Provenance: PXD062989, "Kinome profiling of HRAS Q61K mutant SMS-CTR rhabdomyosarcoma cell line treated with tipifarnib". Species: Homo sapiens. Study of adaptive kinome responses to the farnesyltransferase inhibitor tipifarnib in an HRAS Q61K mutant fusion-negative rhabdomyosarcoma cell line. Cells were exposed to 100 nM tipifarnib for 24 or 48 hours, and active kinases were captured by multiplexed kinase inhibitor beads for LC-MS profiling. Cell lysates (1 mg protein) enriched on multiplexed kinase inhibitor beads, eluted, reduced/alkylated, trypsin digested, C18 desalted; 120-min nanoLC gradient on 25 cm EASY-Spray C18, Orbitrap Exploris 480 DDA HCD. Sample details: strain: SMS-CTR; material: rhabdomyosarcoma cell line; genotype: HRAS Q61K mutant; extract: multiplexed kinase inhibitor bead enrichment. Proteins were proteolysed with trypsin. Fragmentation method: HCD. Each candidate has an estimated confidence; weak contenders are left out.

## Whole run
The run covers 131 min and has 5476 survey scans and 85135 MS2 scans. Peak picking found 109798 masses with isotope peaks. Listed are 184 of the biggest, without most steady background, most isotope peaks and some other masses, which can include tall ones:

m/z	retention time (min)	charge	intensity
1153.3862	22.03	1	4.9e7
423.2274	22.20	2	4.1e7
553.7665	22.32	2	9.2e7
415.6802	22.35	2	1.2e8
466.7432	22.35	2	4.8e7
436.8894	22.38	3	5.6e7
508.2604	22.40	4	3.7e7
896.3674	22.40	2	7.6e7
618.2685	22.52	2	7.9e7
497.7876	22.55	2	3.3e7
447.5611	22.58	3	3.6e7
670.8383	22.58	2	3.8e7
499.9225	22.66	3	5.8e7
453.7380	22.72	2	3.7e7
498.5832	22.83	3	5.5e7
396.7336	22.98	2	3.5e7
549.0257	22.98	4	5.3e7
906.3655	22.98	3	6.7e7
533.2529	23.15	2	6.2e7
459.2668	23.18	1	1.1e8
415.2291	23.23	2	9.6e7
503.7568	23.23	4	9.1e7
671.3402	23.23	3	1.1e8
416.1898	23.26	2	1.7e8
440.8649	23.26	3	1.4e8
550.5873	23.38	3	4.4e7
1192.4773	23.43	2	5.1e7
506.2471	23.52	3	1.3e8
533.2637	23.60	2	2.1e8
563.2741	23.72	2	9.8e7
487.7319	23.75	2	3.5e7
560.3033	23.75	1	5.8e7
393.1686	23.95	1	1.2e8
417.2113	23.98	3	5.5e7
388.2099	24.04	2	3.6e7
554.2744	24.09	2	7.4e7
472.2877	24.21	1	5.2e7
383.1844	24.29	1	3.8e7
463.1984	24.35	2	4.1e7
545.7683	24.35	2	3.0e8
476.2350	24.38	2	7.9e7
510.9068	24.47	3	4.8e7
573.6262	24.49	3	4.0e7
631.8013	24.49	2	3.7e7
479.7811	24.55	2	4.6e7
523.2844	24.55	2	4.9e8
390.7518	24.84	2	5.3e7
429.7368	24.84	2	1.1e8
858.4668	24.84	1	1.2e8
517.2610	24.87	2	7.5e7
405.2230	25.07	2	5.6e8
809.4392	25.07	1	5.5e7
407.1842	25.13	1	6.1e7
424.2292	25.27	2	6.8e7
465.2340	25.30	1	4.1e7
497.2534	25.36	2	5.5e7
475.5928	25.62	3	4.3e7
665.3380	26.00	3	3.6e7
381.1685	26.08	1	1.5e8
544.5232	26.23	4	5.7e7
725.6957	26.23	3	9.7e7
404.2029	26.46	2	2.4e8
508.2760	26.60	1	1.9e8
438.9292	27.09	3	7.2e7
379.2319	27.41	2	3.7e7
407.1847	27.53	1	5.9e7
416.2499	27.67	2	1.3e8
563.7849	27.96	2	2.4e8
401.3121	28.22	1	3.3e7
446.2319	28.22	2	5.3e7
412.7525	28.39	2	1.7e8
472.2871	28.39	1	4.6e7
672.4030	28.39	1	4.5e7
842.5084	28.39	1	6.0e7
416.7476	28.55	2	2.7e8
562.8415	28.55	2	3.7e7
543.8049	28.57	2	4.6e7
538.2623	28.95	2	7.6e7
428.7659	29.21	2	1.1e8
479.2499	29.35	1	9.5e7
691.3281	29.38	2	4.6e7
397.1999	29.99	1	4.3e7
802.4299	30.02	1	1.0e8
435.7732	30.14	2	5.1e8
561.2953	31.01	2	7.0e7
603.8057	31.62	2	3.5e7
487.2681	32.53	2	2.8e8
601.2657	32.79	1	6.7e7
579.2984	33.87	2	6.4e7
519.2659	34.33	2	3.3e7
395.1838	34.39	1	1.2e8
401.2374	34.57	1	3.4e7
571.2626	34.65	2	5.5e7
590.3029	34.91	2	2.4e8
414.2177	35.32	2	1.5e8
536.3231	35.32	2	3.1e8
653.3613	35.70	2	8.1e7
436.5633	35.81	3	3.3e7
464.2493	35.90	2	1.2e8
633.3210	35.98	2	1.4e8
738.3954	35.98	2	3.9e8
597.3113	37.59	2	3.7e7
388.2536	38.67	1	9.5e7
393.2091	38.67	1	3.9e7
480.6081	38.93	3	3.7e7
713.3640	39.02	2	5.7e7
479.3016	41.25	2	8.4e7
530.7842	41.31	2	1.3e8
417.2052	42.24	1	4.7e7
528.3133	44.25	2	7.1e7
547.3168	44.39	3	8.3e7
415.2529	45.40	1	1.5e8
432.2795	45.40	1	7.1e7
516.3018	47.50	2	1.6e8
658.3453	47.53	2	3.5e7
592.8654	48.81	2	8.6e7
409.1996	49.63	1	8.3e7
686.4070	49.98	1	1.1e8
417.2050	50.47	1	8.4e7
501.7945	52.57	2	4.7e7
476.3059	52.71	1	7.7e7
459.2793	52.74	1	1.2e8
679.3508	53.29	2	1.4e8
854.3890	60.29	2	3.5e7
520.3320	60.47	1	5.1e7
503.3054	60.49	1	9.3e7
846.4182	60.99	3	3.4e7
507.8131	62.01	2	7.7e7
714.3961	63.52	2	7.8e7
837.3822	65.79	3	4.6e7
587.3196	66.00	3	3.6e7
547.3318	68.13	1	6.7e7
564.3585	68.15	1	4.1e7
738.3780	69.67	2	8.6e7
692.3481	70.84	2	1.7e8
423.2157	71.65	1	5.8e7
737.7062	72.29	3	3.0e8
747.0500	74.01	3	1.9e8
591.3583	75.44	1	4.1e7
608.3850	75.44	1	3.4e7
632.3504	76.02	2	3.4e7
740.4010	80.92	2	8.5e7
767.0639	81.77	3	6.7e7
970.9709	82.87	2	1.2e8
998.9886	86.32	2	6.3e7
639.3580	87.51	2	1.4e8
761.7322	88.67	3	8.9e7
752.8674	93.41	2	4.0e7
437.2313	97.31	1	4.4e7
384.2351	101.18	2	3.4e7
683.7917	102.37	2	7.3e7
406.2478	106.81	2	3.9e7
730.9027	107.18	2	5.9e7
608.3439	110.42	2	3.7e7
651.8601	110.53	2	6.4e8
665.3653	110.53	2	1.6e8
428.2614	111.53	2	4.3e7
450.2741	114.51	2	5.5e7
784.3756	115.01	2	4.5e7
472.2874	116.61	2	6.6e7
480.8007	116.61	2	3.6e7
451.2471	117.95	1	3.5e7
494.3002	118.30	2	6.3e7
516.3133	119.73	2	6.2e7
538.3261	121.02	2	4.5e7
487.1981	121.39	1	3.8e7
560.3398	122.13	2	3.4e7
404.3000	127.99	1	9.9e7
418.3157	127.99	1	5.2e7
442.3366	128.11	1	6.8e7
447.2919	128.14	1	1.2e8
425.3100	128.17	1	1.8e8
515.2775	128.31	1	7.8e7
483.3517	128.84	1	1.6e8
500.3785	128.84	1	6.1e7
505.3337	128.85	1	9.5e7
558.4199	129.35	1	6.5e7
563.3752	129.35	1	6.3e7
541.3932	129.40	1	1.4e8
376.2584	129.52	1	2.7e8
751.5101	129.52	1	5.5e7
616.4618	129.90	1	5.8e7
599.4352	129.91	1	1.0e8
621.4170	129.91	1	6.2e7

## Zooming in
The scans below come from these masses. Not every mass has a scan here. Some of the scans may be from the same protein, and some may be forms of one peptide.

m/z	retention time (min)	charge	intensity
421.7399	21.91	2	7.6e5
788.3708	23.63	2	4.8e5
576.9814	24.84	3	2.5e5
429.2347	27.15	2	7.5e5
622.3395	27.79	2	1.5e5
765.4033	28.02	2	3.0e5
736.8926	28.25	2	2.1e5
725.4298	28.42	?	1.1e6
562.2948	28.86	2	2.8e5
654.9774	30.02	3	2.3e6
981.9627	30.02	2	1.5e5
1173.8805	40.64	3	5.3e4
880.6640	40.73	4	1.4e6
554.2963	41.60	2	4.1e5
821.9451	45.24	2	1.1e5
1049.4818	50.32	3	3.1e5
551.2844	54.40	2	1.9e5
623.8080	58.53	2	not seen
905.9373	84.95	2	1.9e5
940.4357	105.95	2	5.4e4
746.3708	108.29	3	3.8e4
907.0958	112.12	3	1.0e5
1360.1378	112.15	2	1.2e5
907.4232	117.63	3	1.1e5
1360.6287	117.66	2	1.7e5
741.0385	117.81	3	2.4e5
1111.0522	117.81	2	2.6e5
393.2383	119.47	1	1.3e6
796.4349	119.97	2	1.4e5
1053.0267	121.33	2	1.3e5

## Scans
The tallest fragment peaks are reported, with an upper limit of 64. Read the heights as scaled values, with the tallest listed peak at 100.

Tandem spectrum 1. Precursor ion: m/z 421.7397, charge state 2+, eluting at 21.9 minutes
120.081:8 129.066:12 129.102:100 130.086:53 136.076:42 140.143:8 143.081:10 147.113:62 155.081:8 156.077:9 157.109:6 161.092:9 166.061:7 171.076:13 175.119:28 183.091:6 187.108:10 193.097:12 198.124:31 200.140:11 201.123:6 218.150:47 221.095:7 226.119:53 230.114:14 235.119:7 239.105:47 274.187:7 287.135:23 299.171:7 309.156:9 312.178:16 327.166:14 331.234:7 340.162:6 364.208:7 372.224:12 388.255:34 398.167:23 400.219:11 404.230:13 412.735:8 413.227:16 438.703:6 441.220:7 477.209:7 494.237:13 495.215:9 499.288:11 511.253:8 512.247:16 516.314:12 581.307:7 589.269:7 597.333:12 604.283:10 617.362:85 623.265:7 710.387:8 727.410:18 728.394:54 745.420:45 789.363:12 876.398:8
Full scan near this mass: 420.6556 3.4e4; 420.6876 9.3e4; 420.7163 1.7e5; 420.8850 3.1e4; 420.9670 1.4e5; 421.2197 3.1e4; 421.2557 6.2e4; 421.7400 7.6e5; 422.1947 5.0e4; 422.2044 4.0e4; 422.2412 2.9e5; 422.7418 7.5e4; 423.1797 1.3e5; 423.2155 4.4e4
Potential peptides:
1. PQTQGLAK 0.99
From: Tyrosine-protein kinase Yes (YES1, P07947) (or a close relative)
Annotated peaks: 129.102 [y1-H2O+], 130.086 [y1-NH3+], 147.113 [y1+], 198.124 [a2+], 200.140 [y2-H2O+], 201.123 [y2-NH3+], 218.150 [y2+], 226.119 [b2+], 230.114 [int(QT)], 287.135 [int(TQG)], 299.171 [a3+], 309.156 [b3-H2O+], 327.166 [b3+], 331.234 [y3+], 364.208 [y7-H2O++], 388.255 [y4+], 400.219 [int(TQGL)], 412.735 [prec-H2O++], 413.227 [prec-NH3++], 494.237 [b5-H2O+], 495.215 [b5-NH3+], 499.288 [y5-NH3+], 512.247 [b5+], 516.314 [y5+], 617.362 [y6+], 727.410 [y7-H2O+], 728.394 [y7-NH3+], 745.420 [y7+]

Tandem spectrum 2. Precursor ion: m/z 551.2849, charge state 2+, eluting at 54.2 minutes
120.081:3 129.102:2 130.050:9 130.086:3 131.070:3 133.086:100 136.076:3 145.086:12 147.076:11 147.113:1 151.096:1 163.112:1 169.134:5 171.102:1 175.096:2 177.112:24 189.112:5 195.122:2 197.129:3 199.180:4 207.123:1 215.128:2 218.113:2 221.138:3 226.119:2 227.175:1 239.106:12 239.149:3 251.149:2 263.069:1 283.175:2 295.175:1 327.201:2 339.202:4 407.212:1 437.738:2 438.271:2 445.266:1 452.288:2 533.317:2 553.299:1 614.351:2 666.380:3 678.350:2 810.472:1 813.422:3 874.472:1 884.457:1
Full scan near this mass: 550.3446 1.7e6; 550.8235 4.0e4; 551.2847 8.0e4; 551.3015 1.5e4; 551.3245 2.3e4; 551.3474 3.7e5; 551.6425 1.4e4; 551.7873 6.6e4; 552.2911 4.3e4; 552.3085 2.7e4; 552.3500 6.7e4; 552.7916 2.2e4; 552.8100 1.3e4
Potential peptides:
1. LPQLVDM[+15.9949]AAQ 0.90
From: Tyrosine-protein kinase Yes (YES1, P07947) (or a close relative)
Annotated peaks: 130.050 [y1-NH3+], 147.076 [y1+], 218.113 [y2+], 339.202 [b3+], 452.288 [b4+], 666.380 [b6+], 813.422 [b7+], 884.457 [b8+]

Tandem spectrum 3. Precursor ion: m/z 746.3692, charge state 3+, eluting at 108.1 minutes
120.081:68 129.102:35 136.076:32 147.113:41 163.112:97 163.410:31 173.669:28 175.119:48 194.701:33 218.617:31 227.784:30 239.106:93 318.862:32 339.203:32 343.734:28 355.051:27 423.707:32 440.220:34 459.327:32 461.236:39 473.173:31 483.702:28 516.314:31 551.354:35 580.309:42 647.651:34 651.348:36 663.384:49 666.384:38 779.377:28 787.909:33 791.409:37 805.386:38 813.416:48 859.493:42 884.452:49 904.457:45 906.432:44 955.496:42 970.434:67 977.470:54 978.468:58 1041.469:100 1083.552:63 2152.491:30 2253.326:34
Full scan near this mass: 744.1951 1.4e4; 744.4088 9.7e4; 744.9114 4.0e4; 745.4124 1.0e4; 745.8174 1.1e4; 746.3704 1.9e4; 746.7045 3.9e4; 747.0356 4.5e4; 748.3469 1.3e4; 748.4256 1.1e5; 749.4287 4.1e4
Against scan 2, the neutral mass is about 1135.53 Da heavier. Recurring here: that scan's b3+, b6+, b7+ and b8+.
Potential peptides:
1. LPQLVDM[+15.9949]AAQIADGM[+15.9949]AYIER 0.98
From: Tyrosine-protein kinase Yes (YES1, P07947)
Annotated peaks: 136.076 [imm(Y)], 175.119 [y1+], 339.203 [b3+], 551.354 [b5+], 580.309 [y4+], 651.348 [y5+], 666.384 [b6+], 791.409 [y7-CH4SO+], 813.416 [b7+], 884.452 [b8+], 906.432 [y8-CH4SO+], 955.496 [b9+], 970.434 [y8+], 977.470 [y9-CH4SO+], 978.468 [y9-CH4SO+ isotope], 1041.469 [y9+], 1083.552 [b10+]

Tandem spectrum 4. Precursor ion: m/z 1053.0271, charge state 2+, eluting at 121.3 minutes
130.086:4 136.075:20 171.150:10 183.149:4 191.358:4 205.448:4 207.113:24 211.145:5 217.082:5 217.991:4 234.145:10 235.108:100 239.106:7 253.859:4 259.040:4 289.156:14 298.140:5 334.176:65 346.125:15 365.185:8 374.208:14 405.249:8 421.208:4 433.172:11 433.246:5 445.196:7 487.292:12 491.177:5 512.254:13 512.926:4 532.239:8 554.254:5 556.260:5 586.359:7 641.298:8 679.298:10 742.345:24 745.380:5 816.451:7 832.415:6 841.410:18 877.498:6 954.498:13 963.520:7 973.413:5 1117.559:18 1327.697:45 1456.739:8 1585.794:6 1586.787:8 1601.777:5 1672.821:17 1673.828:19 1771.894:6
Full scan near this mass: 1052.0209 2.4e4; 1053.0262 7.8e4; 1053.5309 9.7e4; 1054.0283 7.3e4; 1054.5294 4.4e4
Potential peptides:
1. YAVVSEEPIYIVTEFMSK 0.99
From: Tyrosine-protein kinase Yes (YES1, P07947)
Annotated peaks: 130.086 [y1-NH3+], 136.075 [imm(Y)], 183.149 [int(PI-CO)], 207.113 [a2+], 211.145 [int(PI)], 217.082 [int(SE)], 234.145 [y2+], 235.108 [b2+], 334.176 [b3+], 346.125 [int(SEE)], 365.185 [y3+], 374.208 [int(PIY)], 405.249 [a4+], 433.246 [b4+], 445.196 [int(VSEE)], 487.292 [int(PIYI)], 512.254 [y4+], 586.359 [int(PIYIV)], 641.298 [y5+], 742.345 [y6+], 841.410 [y7+], 954.498 [y8+], 1117.559 [y9+], 1327.697 [y11+], 1456.739 [y12+], 1585.794 [y13+], 1586.787 [y13+ isotope], 1672.821 [y14+], 1673.828 [y14+ isotope], 1771.894 [y15+]

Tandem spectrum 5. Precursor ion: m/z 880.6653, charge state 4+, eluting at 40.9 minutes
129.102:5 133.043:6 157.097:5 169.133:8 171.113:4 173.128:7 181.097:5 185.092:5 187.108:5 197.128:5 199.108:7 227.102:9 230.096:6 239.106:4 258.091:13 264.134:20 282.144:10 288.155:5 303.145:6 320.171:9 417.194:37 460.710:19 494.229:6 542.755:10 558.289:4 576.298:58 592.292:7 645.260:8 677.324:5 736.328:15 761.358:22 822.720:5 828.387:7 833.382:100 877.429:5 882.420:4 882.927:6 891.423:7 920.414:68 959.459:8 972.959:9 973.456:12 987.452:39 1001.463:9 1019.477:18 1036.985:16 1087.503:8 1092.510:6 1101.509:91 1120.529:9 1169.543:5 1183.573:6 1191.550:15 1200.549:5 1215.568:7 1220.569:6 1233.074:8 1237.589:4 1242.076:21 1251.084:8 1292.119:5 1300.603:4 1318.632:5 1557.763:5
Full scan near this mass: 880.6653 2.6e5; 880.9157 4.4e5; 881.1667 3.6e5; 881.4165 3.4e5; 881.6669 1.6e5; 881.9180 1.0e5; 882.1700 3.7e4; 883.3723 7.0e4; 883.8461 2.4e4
Potential peptides:
1. YRPENTPEPVSTSVSHYGAEPTTVSPC[+57.0215]PSSSAK 0.99
From: Tyrosine-protein kinase Yes (YES1, P07947)
Annotated peaks: 129.102 [y1-H2O+], 133.043 [imm(C(cam))], 157.097 [int(SP-CO)], 169.133 [int(PV-CO)], 171.113 [int(TP-CO)], 181.097 [int(TP-H2O)], 185.092 [int(SP)], 187.108 [int(VS)], 197.128 [int(PV)], 199.108 [int(TP)], 227.102 [int(PE)], 230.096 [int(PC[+57.0215]-CO)], 258.091 [int(PC[+57.0215])], 288.155 [y3-NH3+], 303.145 [b2-NH3+], 320.171 [b2+], 417.194 [y8++], 460.710 [y9++], 494.229 [b8++], 542.755 [b9++], 558.289 [y6-H2O+], 576.298 [y6+], 592.292 [b10++], 677.324 [b12-H2O++], 736.328 [y7+], 761.358 [b6+], 833.382 [y8+], 882.420 [b16-H2O++], 882.927 [b16-H2O++ isotope], 891.423 [b16++], 920.414 [y9+], 959.459 [a8+], 972.959 [b17++], 973.456 [b17++ isotope], 987.452 [b8+], 1001.463 [b18++], 1019.477 [y10+], 1036.985 [b19++], 1092.510 [b20-H2O++], 1101.509 [b20++], 1120.529 [y11+], 1183.573 [b10+], 1191.550 [b22-H2O++], 1200.549 [b22++], 1242.076 [b23-H2O++], 1251.084 [b23++], 1318.632 [y13+], 1557.763 [b14+]

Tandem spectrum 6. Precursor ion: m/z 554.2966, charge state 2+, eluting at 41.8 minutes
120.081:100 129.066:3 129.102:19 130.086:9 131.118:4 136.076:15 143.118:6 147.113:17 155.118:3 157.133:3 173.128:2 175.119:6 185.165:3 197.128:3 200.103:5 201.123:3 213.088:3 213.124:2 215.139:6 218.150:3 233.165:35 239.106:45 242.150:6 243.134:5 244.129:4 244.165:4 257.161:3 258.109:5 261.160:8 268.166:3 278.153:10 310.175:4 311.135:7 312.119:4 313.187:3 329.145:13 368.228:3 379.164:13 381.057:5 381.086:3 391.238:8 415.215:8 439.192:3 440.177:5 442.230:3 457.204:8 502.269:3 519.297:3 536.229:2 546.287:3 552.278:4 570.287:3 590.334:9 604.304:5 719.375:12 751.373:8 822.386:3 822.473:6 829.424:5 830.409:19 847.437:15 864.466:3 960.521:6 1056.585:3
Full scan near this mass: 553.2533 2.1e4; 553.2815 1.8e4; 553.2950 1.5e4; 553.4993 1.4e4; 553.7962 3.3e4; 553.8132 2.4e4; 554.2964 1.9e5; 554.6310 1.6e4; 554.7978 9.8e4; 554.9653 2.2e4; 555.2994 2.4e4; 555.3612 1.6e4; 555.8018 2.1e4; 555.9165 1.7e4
Potential peptides:
1. FLQEAQIMK 0.99
From: Tyrosine-protein kinase Yes (YES1, P07947)
Annotated peaks: 120.081 [imm(F)], 129.102 [y1-H2O+], 130.086 [y1-NH3+], 147.113 [y1+], 200.103 [int(AQ)], 233.165 [a2+], 242.150 [int(LQ)], 258.109 [int(QE)], 261.160 [b2+], 278.153 [y2+], 311.135 [int(QEA-H2O)], 313.187 [int(AQI)], 329.145 [int(QEA)], 391.238 [y3+], 415.215 [y7-H2O++], 442.230 [int(LQEA)], 457.204 [int(QEAQ)], 502.269 [y4-NH3+], 519.297 [y4+], 590.334 [y5+], 719.375 [y6+], 829.424 [y7-H2O+], 830.409 [y7-NH3+], 847.437 [y7+], 960.521 [y8+]

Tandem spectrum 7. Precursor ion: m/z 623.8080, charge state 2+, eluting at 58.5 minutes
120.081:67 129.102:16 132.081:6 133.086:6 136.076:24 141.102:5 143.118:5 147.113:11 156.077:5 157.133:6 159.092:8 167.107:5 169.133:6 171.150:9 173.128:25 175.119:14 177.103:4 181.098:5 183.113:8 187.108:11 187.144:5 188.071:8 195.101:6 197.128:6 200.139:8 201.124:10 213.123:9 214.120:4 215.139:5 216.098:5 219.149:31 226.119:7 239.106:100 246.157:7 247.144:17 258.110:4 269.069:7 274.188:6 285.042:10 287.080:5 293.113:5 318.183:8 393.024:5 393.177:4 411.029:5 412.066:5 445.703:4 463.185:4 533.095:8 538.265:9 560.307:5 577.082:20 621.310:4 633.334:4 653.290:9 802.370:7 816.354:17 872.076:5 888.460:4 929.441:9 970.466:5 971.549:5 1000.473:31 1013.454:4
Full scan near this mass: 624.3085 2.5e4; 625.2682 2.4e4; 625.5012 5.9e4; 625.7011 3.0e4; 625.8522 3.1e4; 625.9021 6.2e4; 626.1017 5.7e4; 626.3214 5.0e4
Potential peptides:
1. FVALYDYEAR 0.99
From: Tyrosine-protein kinase Yes (YES1, P07947) (or a close relative)
Annotated peaks: 120.081 [imm(F)], 136.076 [imm(Y)], 175.119 [y1+], 219.149 [a2+], 246.157 [y2+], 247.144 [b2+], 318.183 [b3+], 538.265 [y4+], 653.290 [y5+], 816.354 [y6+], 929.441 [y7+], 1000.473 [y8+]

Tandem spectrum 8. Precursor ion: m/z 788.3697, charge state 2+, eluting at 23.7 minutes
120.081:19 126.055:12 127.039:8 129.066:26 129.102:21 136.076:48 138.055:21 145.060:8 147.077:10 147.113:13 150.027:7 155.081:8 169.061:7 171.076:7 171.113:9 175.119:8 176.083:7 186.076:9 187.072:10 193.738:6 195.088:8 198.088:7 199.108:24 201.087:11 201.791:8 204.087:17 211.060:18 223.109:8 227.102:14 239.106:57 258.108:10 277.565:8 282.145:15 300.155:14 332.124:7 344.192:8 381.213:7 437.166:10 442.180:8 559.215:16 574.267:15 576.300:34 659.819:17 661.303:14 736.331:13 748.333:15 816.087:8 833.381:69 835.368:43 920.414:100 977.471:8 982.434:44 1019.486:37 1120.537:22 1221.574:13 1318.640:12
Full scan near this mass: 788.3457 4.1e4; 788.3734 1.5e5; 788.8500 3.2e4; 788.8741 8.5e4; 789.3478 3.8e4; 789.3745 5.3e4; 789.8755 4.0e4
Against scan 5, this peptide measures about 1943.91 Da lighter. The peaks in common include scan 5's y6+, y7+, y8+, y9+, y10+, y11+ and y13+.
Potential peptides:
1. GAEPTTVSPC[+57.0215]PSSSAK 0.99
From: Tyrosine-protein kinase Yes (YES1, P07947)
Annotated peaks: 129.066 [b2+], 129.102 [y1-H2O+], 147.113 [y1+], 171.113 [int(PT-CO)], 199.108 [int(PT)], 201.087 [int(AE)], 227.102 [int(EP)], 258.108 [b3+], 282.145 [int(PTT-H2O)], 300.155 [int(PTT)], 576.300 [y6+], 659.819 [y13++], 736.331 [y7+], 833.381 [y8+], 920.414 [y9+], 982.434 [b10-H2O+], 1019.486 [y10+], 1120.537 [y11+], 1221.574 [y12+], 1318.640 [y13+]

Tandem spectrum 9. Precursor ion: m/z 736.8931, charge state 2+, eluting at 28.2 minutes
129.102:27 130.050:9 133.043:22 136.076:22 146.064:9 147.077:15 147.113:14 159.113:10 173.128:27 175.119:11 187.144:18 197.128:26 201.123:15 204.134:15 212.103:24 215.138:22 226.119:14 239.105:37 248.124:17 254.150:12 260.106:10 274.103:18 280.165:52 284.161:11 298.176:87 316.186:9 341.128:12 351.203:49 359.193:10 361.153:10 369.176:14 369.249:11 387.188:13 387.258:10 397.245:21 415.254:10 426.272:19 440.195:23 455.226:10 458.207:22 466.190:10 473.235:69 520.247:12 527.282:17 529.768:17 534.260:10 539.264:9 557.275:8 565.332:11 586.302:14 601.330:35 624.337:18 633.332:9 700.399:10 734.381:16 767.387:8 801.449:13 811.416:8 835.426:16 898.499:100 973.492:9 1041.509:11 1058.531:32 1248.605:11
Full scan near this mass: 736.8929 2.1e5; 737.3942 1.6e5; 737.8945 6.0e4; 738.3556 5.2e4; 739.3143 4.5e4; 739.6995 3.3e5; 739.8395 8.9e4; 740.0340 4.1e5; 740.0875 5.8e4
Potential peptides:
1. LTTVC[+57.0215]PTVKPQTQ 0.99
From: Tyrosine-protein kinase Yes (YES1, P07947)
Annotated peaks: 130.050 [y1-NH3+], 133.043 [imm(C(cam))], 147.077 [y1+], 173.128 [int(TV-CO)], 187.144 [a2+], 197.128 [b2-H2O+], 201.123 [int(TV)], 215.138 [b2+], 226.119 [int(PQ)], 248.124 [y2+], 260.106 [int(VC[+57.0215])], 298.176 [b3-H2O+], 316.186 [b3+], 361.153 [int(TVC[+57.0215])], 387.258 [a4+], 397.245 [b4-H2O+], 415.254 [b4+], 426.272 [int(PTVK)], 455.226 [y4-H2O+], 458.207 [int(TVC[+57.0215]P)], 473.235 [y4+], 529.768 [y9++], 557.275 [b5-H2O+], 601.330 [y5+], 700.399 [y6+], 801.449 [y7+], 898.499 [y8+], 1041.509 [y9-NH3+], 1058.531 [y9+]

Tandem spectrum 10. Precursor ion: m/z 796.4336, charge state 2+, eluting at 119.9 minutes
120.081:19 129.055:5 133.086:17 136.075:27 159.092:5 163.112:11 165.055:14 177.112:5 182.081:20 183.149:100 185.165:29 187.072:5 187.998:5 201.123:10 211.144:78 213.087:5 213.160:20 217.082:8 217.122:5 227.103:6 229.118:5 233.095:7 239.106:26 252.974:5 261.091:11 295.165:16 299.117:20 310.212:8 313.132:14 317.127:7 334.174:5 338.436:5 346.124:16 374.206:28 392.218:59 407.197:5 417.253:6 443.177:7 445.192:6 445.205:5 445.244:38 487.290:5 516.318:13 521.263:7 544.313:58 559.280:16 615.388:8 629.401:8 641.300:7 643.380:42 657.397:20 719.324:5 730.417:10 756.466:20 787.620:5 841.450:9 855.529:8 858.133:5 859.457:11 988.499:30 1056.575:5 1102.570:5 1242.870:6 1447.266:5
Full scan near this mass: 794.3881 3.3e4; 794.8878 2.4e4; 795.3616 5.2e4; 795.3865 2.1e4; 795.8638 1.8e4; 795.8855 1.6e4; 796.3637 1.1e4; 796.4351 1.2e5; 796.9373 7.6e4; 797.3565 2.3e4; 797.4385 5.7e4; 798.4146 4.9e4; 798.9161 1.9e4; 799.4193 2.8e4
Potential peptides:
1. LVPLYAVVSEEPIY 0.99
From: Tyrosine-protein kinase Yes (YES1, P07947)
Annotated peaks: 136.075 [imm(Y)], 182.081 [y1+], 185.165 [a2+], 213.160 [b2+], 295.165 [y2+], 310.212 [b3+], 334.174 [int(YAV)], 346.124 [int(SEE)], 374.206 [y3-H2O+], 392.218 [y3+], 443.177 [int(SEEP)], 445.192 [int(VSEE)], 445.244 [int(PLYA)], 521.263 [y4+], 544.313 [int(PLYAV)], 629.401 [a6+], 643.380 [int(PLYAVV)], 657.397 [b6+], 719.324 [y6-H2O+], 756.466 [b7+], 855.529 [b8+], 988.499 [y9-H2O+]

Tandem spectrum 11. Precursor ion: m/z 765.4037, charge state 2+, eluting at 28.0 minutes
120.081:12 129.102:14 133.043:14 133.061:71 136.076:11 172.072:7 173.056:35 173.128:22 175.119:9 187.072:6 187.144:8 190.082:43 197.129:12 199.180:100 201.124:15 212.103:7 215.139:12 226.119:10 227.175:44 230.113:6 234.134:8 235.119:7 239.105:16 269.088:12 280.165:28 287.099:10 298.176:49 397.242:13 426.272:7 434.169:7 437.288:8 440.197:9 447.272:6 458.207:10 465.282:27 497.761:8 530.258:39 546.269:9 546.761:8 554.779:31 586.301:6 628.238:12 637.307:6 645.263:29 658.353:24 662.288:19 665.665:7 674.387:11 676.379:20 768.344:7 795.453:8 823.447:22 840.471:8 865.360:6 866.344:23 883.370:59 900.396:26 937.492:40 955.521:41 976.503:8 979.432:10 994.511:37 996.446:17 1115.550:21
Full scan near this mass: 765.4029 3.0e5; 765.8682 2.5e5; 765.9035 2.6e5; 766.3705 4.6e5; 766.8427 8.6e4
Compared with scan 9, the neutral mass is about 57.02 Da heavier. Shared peaks include that scan's b2+. Moved by the same mass: scan 9's y4+ to 530.258 (y5+ here), y5+ to 658.353 (y6+ here), y8+ to 955.521 (y9+ here), y9+ to 1115.550 (y10+ here).
Potential peptides:
1. LTTVC[+57.0215]PTVKPQTQG 0.90
From: Tyrosine-protein kinase Yes (YES1, P07947)
Annotated peaks: 133.043 [imm(C(cam))], 187.072 [y2-NH3+], 187.144 [a2+], 197.129 [b2-H2O+], 215.139 [b2+], 298.176 [b3-H2O+], 397.242 [b4-H2O+], 426.272 [int(PTVK)], 458.207 [int(TVC[+57.0215]P)], 530.258 [y5+], 658.353 [y6+], 955.521 [y9+], 1115.550 [y10+]

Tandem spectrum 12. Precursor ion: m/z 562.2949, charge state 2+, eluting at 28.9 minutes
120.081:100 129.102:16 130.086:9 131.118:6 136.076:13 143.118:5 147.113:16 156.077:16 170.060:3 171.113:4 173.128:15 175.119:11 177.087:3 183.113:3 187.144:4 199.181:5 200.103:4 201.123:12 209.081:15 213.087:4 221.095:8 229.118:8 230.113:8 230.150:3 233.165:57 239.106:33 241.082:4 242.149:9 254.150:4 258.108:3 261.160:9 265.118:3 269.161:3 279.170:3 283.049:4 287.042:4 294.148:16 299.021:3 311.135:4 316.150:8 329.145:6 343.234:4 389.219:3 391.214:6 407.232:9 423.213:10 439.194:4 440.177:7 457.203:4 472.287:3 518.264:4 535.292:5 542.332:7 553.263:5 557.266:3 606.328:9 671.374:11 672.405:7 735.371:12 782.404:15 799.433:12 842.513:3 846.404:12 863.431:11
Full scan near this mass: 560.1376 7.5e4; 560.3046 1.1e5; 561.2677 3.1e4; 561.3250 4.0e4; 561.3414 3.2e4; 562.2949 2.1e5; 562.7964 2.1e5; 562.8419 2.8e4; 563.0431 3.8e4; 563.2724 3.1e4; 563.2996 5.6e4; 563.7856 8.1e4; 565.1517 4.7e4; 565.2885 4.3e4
Relative to scan 6, this peptide measures about 16.00 Da heavier. Recurring here: scan 6's b2+ and y1+. Shifted by that mass: that scan's y2+ to 294.148, y3+ to 407.232, y4+ to 535.292, y5+ to 606.328, y6+ to 735.371.
Potential peptides:
1. FLQEAQIM[+15.9949]K 0.99
From: Tyrosine-protein kinase Yes (YES1, P07947)
Annotated peaks: 120.081 [imm(F)], 129.102 [y1-H2O+], 130.086 [y1-NH3+], 147.113 [y1+], 200.103 [int(AQ)], 230.113 [int(QE-CO)], 230.150 [y2-CH4SO+], 233.165 [a2+], 242.149 [int(LQ)], 258.108 [int(QE)], 261.160 [b2+], 294.148 [y2+], 311.135 [int(QEA-H2O)], 329.145 [int(QEA)], 343.234 [y3-CH4SO+], 389.219 [b3+], 407.232 [y3+], 423.213 [y7-H2O++], 457.203 [int(QEAQ)], 518.264 [b4+], 535.292 [y4+], 542.332 [y5-CH4SO+], 606.328 [y5+], 671.374 [y6-CH4SO+], 735.371 [y6+], 799.433 [y7-CH4SO+], 846.404 [y7-NH3+], 863.431 [y7+]

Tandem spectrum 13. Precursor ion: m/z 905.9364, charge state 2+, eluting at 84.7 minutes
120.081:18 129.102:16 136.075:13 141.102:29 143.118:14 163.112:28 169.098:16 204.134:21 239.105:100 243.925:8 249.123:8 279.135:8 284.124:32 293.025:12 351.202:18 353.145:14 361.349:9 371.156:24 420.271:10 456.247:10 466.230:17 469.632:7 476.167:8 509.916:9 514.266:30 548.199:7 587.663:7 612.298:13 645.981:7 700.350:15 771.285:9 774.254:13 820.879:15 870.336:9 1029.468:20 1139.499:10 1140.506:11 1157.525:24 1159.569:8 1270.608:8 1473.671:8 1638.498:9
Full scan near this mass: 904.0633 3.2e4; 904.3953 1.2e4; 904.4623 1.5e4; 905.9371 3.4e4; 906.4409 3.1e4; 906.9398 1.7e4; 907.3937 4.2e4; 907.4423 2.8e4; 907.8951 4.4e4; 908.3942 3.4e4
Potential peptides:
1. VAPADSIQAEEWYFGK 0.99
From: Tyrosine-protein kinase Yes (YES1, P07947)
Annotated peaks: 120.081 [imm(F)], 129.102 [y1-H2O+], 136.075 [imm(Y)], 143.118 [a2+], 204.134 [y2+], 284.124 [int(PAD)], 351.202 [y3+], 371.156 [int(PADS)], 514.266 [y4+], 612.298 [int(PADSIQ)], 700.350 [y5+], 820.879 [y14++], 1029.468 [y8+], 1140.506 [y9-NH3+], 1157.525 [y9+], 1270.608 [y10+]

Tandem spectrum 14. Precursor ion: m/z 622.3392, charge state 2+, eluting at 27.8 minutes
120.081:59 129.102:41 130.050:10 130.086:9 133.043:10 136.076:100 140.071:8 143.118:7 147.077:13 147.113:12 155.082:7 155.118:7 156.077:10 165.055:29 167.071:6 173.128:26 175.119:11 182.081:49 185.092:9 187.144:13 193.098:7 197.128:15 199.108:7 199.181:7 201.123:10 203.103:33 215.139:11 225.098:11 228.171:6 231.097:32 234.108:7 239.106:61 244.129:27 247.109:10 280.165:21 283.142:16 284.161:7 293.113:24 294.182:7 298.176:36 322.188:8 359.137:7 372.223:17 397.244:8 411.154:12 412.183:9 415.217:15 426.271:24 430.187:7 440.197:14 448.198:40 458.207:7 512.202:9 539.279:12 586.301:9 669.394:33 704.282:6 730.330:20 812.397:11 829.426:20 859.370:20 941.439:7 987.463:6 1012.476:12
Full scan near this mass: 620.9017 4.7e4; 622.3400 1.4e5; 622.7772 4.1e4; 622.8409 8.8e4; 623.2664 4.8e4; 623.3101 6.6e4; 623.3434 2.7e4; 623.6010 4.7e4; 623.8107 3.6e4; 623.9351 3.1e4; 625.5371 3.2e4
Compared with scan 9, the neutral mass is about 229.11 Da lighter. Recurring here: that scan's b2+ and y1+. Moved by the same mass, divided by the ion's charge: that scan's y4+ to 244.129 (y2+ here), y5+ to 372.223 (y3+ here), y8+ to 669.394 (y6+ here), y9+ to 829.426 (y7+ here), y9++ to 415.217 (y7++ here).
Potential peptides:
1. LTTVC[+57.0215]PTVKPQ 0.99
From: Tyrosine-protein kinase Yes (YES1, P07947)
Annotated peaks: 130.050 [y1-NH3+], 133.043 [imm(C(cam))], 147.077 [y1+], 187.144 [a2+], 197.128 [b2-H2O+], 215.139 [b2+], 244.129 [y2+], 298.176 [b3-H2O+], 359.137 [int(C[+57.0215]PT)], 372.223 [y3+], 397.244 [b4-H2O+], 415.217 [y7++], 426.271 [int(PTVK)], 458.207 [int(TVC[+57.0215]P)], 669.394 [y6+], 812.397 [y7-NH3+], 829.426 [y7+]

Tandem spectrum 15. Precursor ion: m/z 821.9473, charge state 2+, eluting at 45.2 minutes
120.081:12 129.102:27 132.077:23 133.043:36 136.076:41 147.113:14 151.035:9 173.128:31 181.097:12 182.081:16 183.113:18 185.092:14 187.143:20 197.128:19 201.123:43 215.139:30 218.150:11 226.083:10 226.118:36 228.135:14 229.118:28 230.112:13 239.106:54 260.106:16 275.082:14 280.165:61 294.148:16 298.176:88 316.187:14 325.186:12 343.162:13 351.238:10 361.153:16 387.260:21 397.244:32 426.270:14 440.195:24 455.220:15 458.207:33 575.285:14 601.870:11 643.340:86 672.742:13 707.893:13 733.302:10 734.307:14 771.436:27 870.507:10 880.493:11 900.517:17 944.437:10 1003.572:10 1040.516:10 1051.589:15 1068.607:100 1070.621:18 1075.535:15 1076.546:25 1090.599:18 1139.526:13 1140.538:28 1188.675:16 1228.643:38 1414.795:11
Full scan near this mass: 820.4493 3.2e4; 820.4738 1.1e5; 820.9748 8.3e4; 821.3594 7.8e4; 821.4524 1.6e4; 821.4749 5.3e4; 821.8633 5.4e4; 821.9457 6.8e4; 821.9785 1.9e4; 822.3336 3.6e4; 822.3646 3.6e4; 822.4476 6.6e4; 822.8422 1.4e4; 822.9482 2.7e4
Relative to scan 11, this peptide measures about 113.09 Da heavier. Recurring here: scan 11's b2+. Shifted by that mass: that scan's y5+ to 643.340 (y6+ here), y6+ to 771.436 (y7+ here), y9+ to 1068.607 (y10+ here), y10+ to 1228.643 (y11+ here).
Potential peptides:
1. LTTVC[+57.0215]PTVKPQTQGL 0.99
From: Tyrosine-protein kinase Yes (YES1, P07947)
Annotated peaks: 133.043 [imm(C(cam))], 187.143 [a2+], 197.128 [b2-H2O+], 215.139 [b2+], 298.176 [b3-H2O+], 316.187 [b3+], 361.153 [int(TVC[+57.0215])], 397.244 [b4-H2O+], 426.270 [int(PTVK)], 458.207 [int(TVC[+57.0215]P)], 575.285 [b5+], 643.340 [y6+], 771.436 [y7+], 870.507 [y8+], 1068.607 [y10+], 1228.643 [y11+]

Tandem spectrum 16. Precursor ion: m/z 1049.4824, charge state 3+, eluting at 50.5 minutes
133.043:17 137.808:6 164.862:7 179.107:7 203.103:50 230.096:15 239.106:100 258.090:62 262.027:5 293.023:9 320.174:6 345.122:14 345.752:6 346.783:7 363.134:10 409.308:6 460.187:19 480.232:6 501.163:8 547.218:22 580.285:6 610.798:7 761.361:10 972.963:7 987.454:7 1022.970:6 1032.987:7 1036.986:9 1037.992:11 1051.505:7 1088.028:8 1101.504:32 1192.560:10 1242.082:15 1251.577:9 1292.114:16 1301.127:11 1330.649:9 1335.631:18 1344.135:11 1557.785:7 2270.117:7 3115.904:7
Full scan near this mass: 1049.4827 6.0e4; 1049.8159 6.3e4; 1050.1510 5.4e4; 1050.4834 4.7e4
Relative to scan 5, the neutral mass is about 373.21 Da lighter. Recurring here: scan 5's b2+, b6+, b8+, b17++, b19++ and b20++. Moved by the same mass: scan 5's y8+ to 460.187 (y4+ here), y9+ to 547.218 (y5+ here).
Potential peptides:
1. YRPENTPEPVSTSVSHYGAEPTTVSPC[+57.0215]PS 0.90
From: Tyrosine-protein kinase Yes (YES1, P07947)
Annotated peaks: 133.043 [imm(C(cam))], 203.103 [y2+], 230.096 [int(PC[+57.0215]-CO)], 258.090 [int(PC[+57.0215])], 320.174 [b2+], 345.122 [y3-H2O+], 363.134 [y3+], 460.187 [y4+], 547.218 [y5+], 761.361 [b6+], 972.963 [b17++], 987.454 [b8+], 1022.970 [y20-H2O++], 1036.986 [b19++], 1101.504 [b20++], 1242.082 [b23-H2O++], 1292.114 [b24-NH3++], 1335.631 [b25-NH3++], 1344.135 [b25++]

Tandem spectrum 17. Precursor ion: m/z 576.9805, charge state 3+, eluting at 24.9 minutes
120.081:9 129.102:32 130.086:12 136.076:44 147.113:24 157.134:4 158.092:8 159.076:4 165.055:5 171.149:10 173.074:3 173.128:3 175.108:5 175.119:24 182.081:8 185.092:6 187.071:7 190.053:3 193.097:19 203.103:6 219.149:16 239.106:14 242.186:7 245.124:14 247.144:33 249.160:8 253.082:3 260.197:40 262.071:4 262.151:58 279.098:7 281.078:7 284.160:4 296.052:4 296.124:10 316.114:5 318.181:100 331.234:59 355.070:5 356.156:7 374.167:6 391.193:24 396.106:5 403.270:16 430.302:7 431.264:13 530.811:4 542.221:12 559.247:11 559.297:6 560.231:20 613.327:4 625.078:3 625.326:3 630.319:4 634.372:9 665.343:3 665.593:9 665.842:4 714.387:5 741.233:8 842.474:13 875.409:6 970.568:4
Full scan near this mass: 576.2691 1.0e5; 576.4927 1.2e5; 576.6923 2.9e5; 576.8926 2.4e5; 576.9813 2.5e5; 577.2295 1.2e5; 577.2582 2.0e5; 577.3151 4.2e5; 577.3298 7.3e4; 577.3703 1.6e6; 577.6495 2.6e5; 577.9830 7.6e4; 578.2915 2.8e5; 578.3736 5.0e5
Potential peptides:
1. TTVC[+57.0215]PTVKPQTQGLAK 0.98
From: Tyrosine-protein kinase Yes (YES1, P07947)
Annotated peaks: 129.102 [y1-H2O+], 130.086 [y1-NH3+], 147.113 [y1+], 175.108 [a2+], 185.092 [b2-H2O+], 203.103 [b2+], 284.160 [b3-H2O+], 331.234 [y3+], 634.372 [y12++], 714.387 [y13++], 842.474 [y8+], 970.568 [y9+]

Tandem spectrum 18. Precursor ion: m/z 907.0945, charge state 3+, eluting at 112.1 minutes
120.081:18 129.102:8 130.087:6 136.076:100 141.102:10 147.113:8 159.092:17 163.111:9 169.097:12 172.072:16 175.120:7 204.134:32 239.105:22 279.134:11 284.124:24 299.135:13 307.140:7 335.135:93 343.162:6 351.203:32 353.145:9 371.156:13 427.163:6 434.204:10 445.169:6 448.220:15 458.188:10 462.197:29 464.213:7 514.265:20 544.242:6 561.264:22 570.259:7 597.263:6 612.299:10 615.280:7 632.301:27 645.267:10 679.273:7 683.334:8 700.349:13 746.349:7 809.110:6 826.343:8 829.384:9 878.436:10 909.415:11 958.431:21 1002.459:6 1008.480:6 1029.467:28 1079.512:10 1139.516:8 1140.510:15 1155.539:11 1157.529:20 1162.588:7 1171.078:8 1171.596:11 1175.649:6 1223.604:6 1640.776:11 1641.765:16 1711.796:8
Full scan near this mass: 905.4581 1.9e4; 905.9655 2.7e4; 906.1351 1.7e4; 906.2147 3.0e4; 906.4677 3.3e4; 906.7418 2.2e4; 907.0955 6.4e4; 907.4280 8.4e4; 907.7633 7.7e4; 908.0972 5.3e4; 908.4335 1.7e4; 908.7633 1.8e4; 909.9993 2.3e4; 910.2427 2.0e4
Relative to scan 13, this peptide measures about 908.40 Da heavier. Shared peaks include scan 13's y2+, y3+, y4+, y5+, y8+ and y9+.
Potential peptides:
1. NGYIPSNYVAPADSIQAEEWYFGK 0.99
From: Tyrosine-protein kinase Yes (YES1, P07947)
Annotated peaks: 120.081 [imm(F)], 129.102 [y1-H2O+], 130.087 [y1-NH3+], 136.076 [imm(Y)], 141.102 [int(AP-CO)], 147.113 [y1+], 159.092 [imm(W)], 169.097 [int(AP)], 172.072 [b2+], 204.134 [y2+], 284.124 [int(PAD)], 299.135 [int(PSN)], 307.140 [a3+], 335.135 [b3+], 351.203 [y3+], 371.156 [int(PADS)], 427.163 [int(EEW-H2O)], 445.169 [int(EEW)], 448.220 [b4+], 458.188 [int(QAEE)], 462.197 [int(PSNY)], 464.213 [int(SNYV)], 514.265 [y4+], 561.264 [int(PSNYV)], 570.259 [y9-H2O++], 612.299 [int(PADSIQ)], 615.280 [b6-NH3+], 632.301 [b6+], 700.349 [y5+], 746.349 [b7+], 829.384 [y6+], 909.415 [b8+], 958.431 [y7+], 1008.480 [b9+], 1029.467 [y8+], 1079.512 [b10+], 1139.516 [y9-H2O+], 1140.510 [y9-NH3+], 1157.529 [y9+], 1640.776 [y14+], 1641.765 [y14+ isotope], 1711.796 [y15+]

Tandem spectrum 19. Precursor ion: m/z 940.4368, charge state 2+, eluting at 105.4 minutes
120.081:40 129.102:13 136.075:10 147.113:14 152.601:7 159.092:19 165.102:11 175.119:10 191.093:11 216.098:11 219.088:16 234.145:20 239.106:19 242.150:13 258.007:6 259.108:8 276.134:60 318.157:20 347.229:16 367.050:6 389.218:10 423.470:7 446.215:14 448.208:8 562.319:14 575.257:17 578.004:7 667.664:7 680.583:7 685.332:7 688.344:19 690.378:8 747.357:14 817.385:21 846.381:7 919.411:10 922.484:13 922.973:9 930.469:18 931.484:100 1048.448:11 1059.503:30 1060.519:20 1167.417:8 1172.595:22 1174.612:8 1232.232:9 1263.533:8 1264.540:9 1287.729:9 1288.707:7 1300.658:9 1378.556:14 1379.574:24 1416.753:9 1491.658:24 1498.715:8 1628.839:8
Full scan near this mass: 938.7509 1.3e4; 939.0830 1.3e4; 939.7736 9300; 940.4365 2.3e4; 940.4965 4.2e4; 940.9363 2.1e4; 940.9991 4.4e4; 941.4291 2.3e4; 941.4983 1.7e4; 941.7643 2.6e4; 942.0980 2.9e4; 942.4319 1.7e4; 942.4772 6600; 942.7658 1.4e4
Potential peptides:
1. FQIIN[+0.9840]NTEGDWWEAR 0.75
2. FQIINN[+0.9840]TEGDWWEAR 0.20
The doubt is over which residue is modified.
From: Tyrosine-protein kinase Yes (YES1, P07947)
Annotated peaks, assuming the first: 120.081 [imm(F)], 159.092 [imm(W)], 175.119 [y1+], 259.108 [b2-NH3+], 276.134 [b2+], 389.218 [b3+], 575.257 [y9++], 747.357 [y5+], 919.411 [y7+], 1048.448 [y8+], 1263.533 [y10+], 1264.540 [y10+ isotope], 1378.556 [y11+], 1491.658 [y12+]

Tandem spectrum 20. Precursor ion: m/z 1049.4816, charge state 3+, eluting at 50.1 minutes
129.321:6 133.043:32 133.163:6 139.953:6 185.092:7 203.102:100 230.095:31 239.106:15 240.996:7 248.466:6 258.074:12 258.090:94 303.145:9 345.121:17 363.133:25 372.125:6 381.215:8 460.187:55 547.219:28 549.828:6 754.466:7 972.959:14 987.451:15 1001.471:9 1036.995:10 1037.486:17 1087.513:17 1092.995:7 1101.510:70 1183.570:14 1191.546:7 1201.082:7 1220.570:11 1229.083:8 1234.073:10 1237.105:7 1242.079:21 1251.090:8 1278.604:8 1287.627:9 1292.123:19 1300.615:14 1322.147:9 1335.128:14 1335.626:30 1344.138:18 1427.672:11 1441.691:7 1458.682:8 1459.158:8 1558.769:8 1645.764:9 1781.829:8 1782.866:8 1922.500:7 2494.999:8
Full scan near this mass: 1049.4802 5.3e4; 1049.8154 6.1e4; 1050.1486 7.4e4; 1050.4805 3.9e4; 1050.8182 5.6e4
The same precursor as scan 16 and at about the same time. Shared peaks include scan 16's b17++, b19++, b20++, b25++, y2+, y3+, y4+ and y5+.
Potential peptides:
1. YRPENTPEPVSTSVSHYGAEPTTVSPC[+57.0215]PS 0.90
From: Tyrosine-protein kinase Yes (YES1, P07947)
Annotated peaks: 133.043 [imm(C(cam))], 185.092 [y2-H2O+], 203.102 [y2+], 230.095 [int(PC[+57.0215]-CO)], 258.090 [int(PC[+57.0215])], 303.145 [b2-NH3+], 345.121 [y3-H2O+], 363.133 [y3+], 460.187 [y4+], 547.219 [y5+], 972.959 [b17++], 987.451 [b8+], 1001.471 [b18++], 1036.995 [b19++], 1092.995 [b20-NH3++], 1101.510 [b20++], 1183.570 [b10+], 1191.546 [b22-H2O++], 1242.079 [b23-H2O++], 1251.090 [b23++], 1292.123 [b24-NH3++], 1300.615 [b24++], 1335.128 [b25-H2O++], 1335.626 [b25-NH3++], 1344.138 [b25++], 1458.682 [b13+], 1781.829 [b16+]

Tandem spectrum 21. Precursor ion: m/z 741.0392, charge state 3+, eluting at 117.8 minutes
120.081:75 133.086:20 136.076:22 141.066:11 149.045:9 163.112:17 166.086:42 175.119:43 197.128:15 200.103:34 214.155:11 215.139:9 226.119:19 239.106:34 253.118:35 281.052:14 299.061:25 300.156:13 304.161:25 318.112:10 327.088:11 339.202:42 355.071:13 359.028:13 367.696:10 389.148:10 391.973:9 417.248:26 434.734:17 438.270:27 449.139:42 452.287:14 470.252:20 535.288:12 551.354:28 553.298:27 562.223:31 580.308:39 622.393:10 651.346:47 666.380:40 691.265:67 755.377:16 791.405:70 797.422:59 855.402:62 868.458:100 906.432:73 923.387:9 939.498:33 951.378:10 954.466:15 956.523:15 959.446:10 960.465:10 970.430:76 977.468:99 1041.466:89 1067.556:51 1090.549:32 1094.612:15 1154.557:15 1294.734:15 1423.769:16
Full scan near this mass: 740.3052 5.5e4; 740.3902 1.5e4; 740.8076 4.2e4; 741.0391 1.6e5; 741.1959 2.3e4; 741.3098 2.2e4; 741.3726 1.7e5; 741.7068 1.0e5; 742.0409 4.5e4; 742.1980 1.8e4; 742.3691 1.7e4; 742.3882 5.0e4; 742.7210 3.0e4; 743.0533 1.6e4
Compared with scan 3, the neutral mass is about 15.99 Da lighter. The peaks in common include that scan's b3+, b5+, b6+, y1+, y4+, y5+, y8+ and y9+. Shifted by that mass: scan 3's b7+ to 797.422, b8+ to 868.458, b9+ to 939.498, b10+ to 1067.556.
Potential peptides:
1. LPQLVDMAAQIADGM[+15.9949]AYIER 0.98
From: Tyrosine-protein kinase Yes (YES1, P07947)
Annotated peaks: 136.076 [imm(Y)], 175.119 [y1+], 200.103 [int(AQ)], 226.119 [int(PQ)], 300.156 [int(IAD)], 304.161 [y2+], 318.112 [int(DMA)], 339.202 [b3+], 389.148 [int(DMAA)], 417.248 [y3+], 438.270 [int(PQLV)], 452.287 [b4+], 551.354 [b5+], 553.298 [int(PQLVD)], 580.308 [y4+], 651.346 [y5+], 666.380 [b6+], 791.405 [y7-CH4SO+], 797.422 [b7+], 855.402 [y7+], 868.458 [b8+], 906.432 [y8-CH4SO+], 939.498 [b9+], 970.430 [y8+], 977.468 [y9-CH4SO+], 1041.466 [y9+], 1067.556 [b10+], 1090.549 [y10-CH4SO+], 1154.557 [y10+]

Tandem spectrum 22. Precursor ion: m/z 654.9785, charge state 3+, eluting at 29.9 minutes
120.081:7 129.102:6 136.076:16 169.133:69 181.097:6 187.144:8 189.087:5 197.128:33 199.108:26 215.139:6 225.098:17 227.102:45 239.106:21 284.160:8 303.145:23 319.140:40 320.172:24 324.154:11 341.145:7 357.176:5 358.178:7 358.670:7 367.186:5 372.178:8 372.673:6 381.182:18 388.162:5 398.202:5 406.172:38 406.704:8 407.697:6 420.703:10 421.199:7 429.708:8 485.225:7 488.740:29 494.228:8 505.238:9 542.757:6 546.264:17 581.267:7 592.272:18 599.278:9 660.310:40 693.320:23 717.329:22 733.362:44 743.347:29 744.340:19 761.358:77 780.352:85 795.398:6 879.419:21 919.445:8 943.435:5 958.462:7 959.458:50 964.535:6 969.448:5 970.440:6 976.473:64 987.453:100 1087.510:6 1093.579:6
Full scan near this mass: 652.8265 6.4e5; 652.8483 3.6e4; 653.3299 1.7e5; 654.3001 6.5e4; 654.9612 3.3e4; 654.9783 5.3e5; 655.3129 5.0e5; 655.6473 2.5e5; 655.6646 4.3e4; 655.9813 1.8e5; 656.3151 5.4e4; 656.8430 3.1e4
Against scan 16, this peptide measures about 1183.51 Da lighter. Recurring here: that scan's b2+, b6+ and b8+.
Potential peptides:
1. YRPENTPEPVSTSVSHY 0.99
From: Tyrosine-protein kinase Yes (YES1, P07947)
Annotated peaks: 136.076 [imm(Y)], 169.133 [int(PV-CO)], 181.097 [int(TP-H2O)], 189.087 [int(ST)], 197.128 [int(PV)], 199.108 [int(TP)], 225.098 [int(SH)], 227.102 [int(PE)], 284.160 [int(PVS)], 303.145 [b2-NH3+], 319.140 [y2+], 320.172 [b2+], 324.154 [int(PEP)], 341.145 [int(PEN)], 372.178 [b6-H2O++], 372.673 [b6-NH3++], 381.182 [b6++], 388.162 [y3-H2O+], 406.172 [y3+], 420.703 [b7-H2O++], 421.199 [b7-NH3++], 429.708 [b7++], 485.225 [b8-H2O++], 488.740 [y9++], 494.228 [b8++], 505.238 [y4+], 542.757 [b9++], 546.264 [b4+], 592.272 [y5+], 660.310 [b5+], 693.320 [y6+], 733.362 [a6+], 743.347 [b6-H2O+], 761.358 [b6+], 780.352 [y7+], 879.419 [y8+], 958.462 [y9-H2O+], 959.458 [a8+], 969.448 [b8-H2O+], 976.473 [y9+], 987.453 [b8+], 1087.510 [y10-H2O+]

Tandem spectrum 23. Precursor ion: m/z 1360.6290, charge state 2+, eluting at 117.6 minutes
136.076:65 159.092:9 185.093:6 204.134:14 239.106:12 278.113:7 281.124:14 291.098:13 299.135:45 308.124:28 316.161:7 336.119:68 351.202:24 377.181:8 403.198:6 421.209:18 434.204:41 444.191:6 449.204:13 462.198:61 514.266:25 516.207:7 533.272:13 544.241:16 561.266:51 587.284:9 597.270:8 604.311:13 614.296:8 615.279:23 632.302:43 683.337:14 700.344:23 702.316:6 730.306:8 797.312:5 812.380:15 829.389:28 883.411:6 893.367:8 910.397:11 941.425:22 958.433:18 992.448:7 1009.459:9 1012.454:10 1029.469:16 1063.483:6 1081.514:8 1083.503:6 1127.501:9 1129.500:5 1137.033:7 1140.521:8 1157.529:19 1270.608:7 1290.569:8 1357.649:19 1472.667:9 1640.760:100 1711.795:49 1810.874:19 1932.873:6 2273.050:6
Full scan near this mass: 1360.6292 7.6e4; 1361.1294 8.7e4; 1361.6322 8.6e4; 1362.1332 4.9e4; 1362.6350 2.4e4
Against scan 18, this peptide measures about 0.98 Da heavier. The peaks in common include scan 18's y4+, y5+, y6+, y7+, y8+, y9+, y14+ and y15+. Moved by the same mass: that scan's b3+ to 336.119, b4+ to 449.204, b8+ to 910.397, b9+ to 1009.459.
Potential peptides:
1. N[+0.9840]GYIPSNYVAPADSIQAEEWYFGK 0.98
From: Tyrosine-protein kinase Yes (YES1, P07947)
Annotated peaks: 136.076 [imm(Y)], 159.092 [imm(W)], 185.093 [int(PS)], 204.134 [y2+], 278.113 [int(NY)], 281.124 [int(PSN-H2O)], 299.135 [int(PSN)], 308.124 [a3+], 336.119 [b3+], 351.202 [y3+], 377.181 [int(NYV)], 421.209 [a4+], 449.204 [b4+], 462.198 [int(PSNY)], 514.266 [y4+], 516.207 [int(AEEW)], 561.266 [int(PSNYV)], 615.279 [b6-H2O+], 632.302 [int(PSNYVA)], 700.344 [y5+], 730.306 [b7-NH3+], 812.380 [y14-NH3++], 829.389 [y6+], 893.367 [b8-NH3+], 910.397 [b8+], 958.433 [y7+], 1009.459 [b9+], 1029.469 [y8+], 1063.483 [b10-NH3+], 1157.529 [y9+], 1270.608 [y10+], 1357.649 [y11+], 1472.667 [y12+], 1640.760 [y14+], 1711.795 [y15+], 1810.874 [y16+]

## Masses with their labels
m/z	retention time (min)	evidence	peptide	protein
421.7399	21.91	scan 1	PQTQGLAK	YES1 (or a close relative)
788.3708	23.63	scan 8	GAEPTTVSPC[+57.0215]PSSSAK	YES1
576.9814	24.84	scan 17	TTVC[+57.0215]PTVKPQTQGLAK	YES1
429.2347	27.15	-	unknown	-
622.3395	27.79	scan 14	LTTVC[+57.0215]PTVKPQ	YES1
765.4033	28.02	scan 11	LTTVC[+57.0215]PTVKPQTQG	YES1
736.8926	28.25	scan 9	LTTVC[+57.0215]PTVKPQTQ	YES1
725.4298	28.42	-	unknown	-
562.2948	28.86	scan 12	FLQEAQIM[+15.9949]K	YES1
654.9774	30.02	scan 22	YRPENTPEPVSTSVSHY	YES1
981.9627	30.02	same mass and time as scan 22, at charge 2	YRPENTPEPVSTSVSHY	YES1
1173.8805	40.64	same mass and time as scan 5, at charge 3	YRPENTPEPVSTSVSHYGAEPTTVSPC[+57.0215]PSSSAK	YES1
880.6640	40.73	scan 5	YRPENTPEPVSTSVSHYGAEPTTVSPC[+57.0215]PSSSAK	YES1
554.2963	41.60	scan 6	FLQEAQIMK	YES1
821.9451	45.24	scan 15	LTTVC[+57.0215]PTVKPQTQGL	YES1
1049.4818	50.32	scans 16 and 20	YRPENTPEPVSTSVSHYGAEPTTVSPC[+57.0215]PS	YES1
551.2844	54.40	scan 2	LPQLVDM[+15.9949]AAQ	YES1 (or a close relative)
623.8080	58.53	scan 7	FVALYDYEAR	YES1 (or a close relative)
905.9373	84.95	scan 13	VAPADSIQAEEWYFGK	YES1
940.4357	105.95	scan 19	FQIIN[+0.9840]NTEGDWWEAR (site uncertain)	YES1
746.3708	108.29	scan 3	LPQLVDM[+15.9949]AAQIADGM[+15.9949]AYIER	YES1
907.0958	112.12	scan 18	NGYIPSNYVAPADSIQAEEWYFGK	YES1
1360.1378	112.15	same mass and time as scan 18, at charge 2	NGYIPSNYVAPADSIQAEEWYFGK	YES1
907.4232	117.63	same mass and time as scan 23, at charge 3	N[+0.9840]GYIPSNYVAPADSIQAEEWYFGK	YES1
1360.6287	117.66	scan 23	N[+0.9840]GYIPSNYVAPADSIQAEEWYFGK	YES1
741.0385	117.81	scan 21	LPQLVDMAAQIADGM[+15.9949]AYIER	YES1
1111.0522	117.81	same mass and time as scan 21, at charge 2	LPQLVDMAAQIADGM[+15.9949]AYIER	YES1
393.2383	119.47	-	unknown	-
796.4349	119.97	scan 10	LVPLYAVVSEEPIY	YES1
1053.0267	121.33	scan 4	YAVVSEEPIYIVTEFMSK	YES1

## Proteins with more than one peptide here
- Scans 1, 2, 3, 4, 5, 6, 7, 8, 9, 10, 11, 12, 13, 14, 15, 16, 17, 18, 19, 20, 21, 22 and 23: 19 peptides of Tyrosine-protein kinase Yes (YES1, P07947). These scans cover residues 16-48, 96-105, 118-132, 139-162, 251-267, 317-325, 332-353 and 370-389 of its 543 residues. 3 of the peptides could also come from a close relative.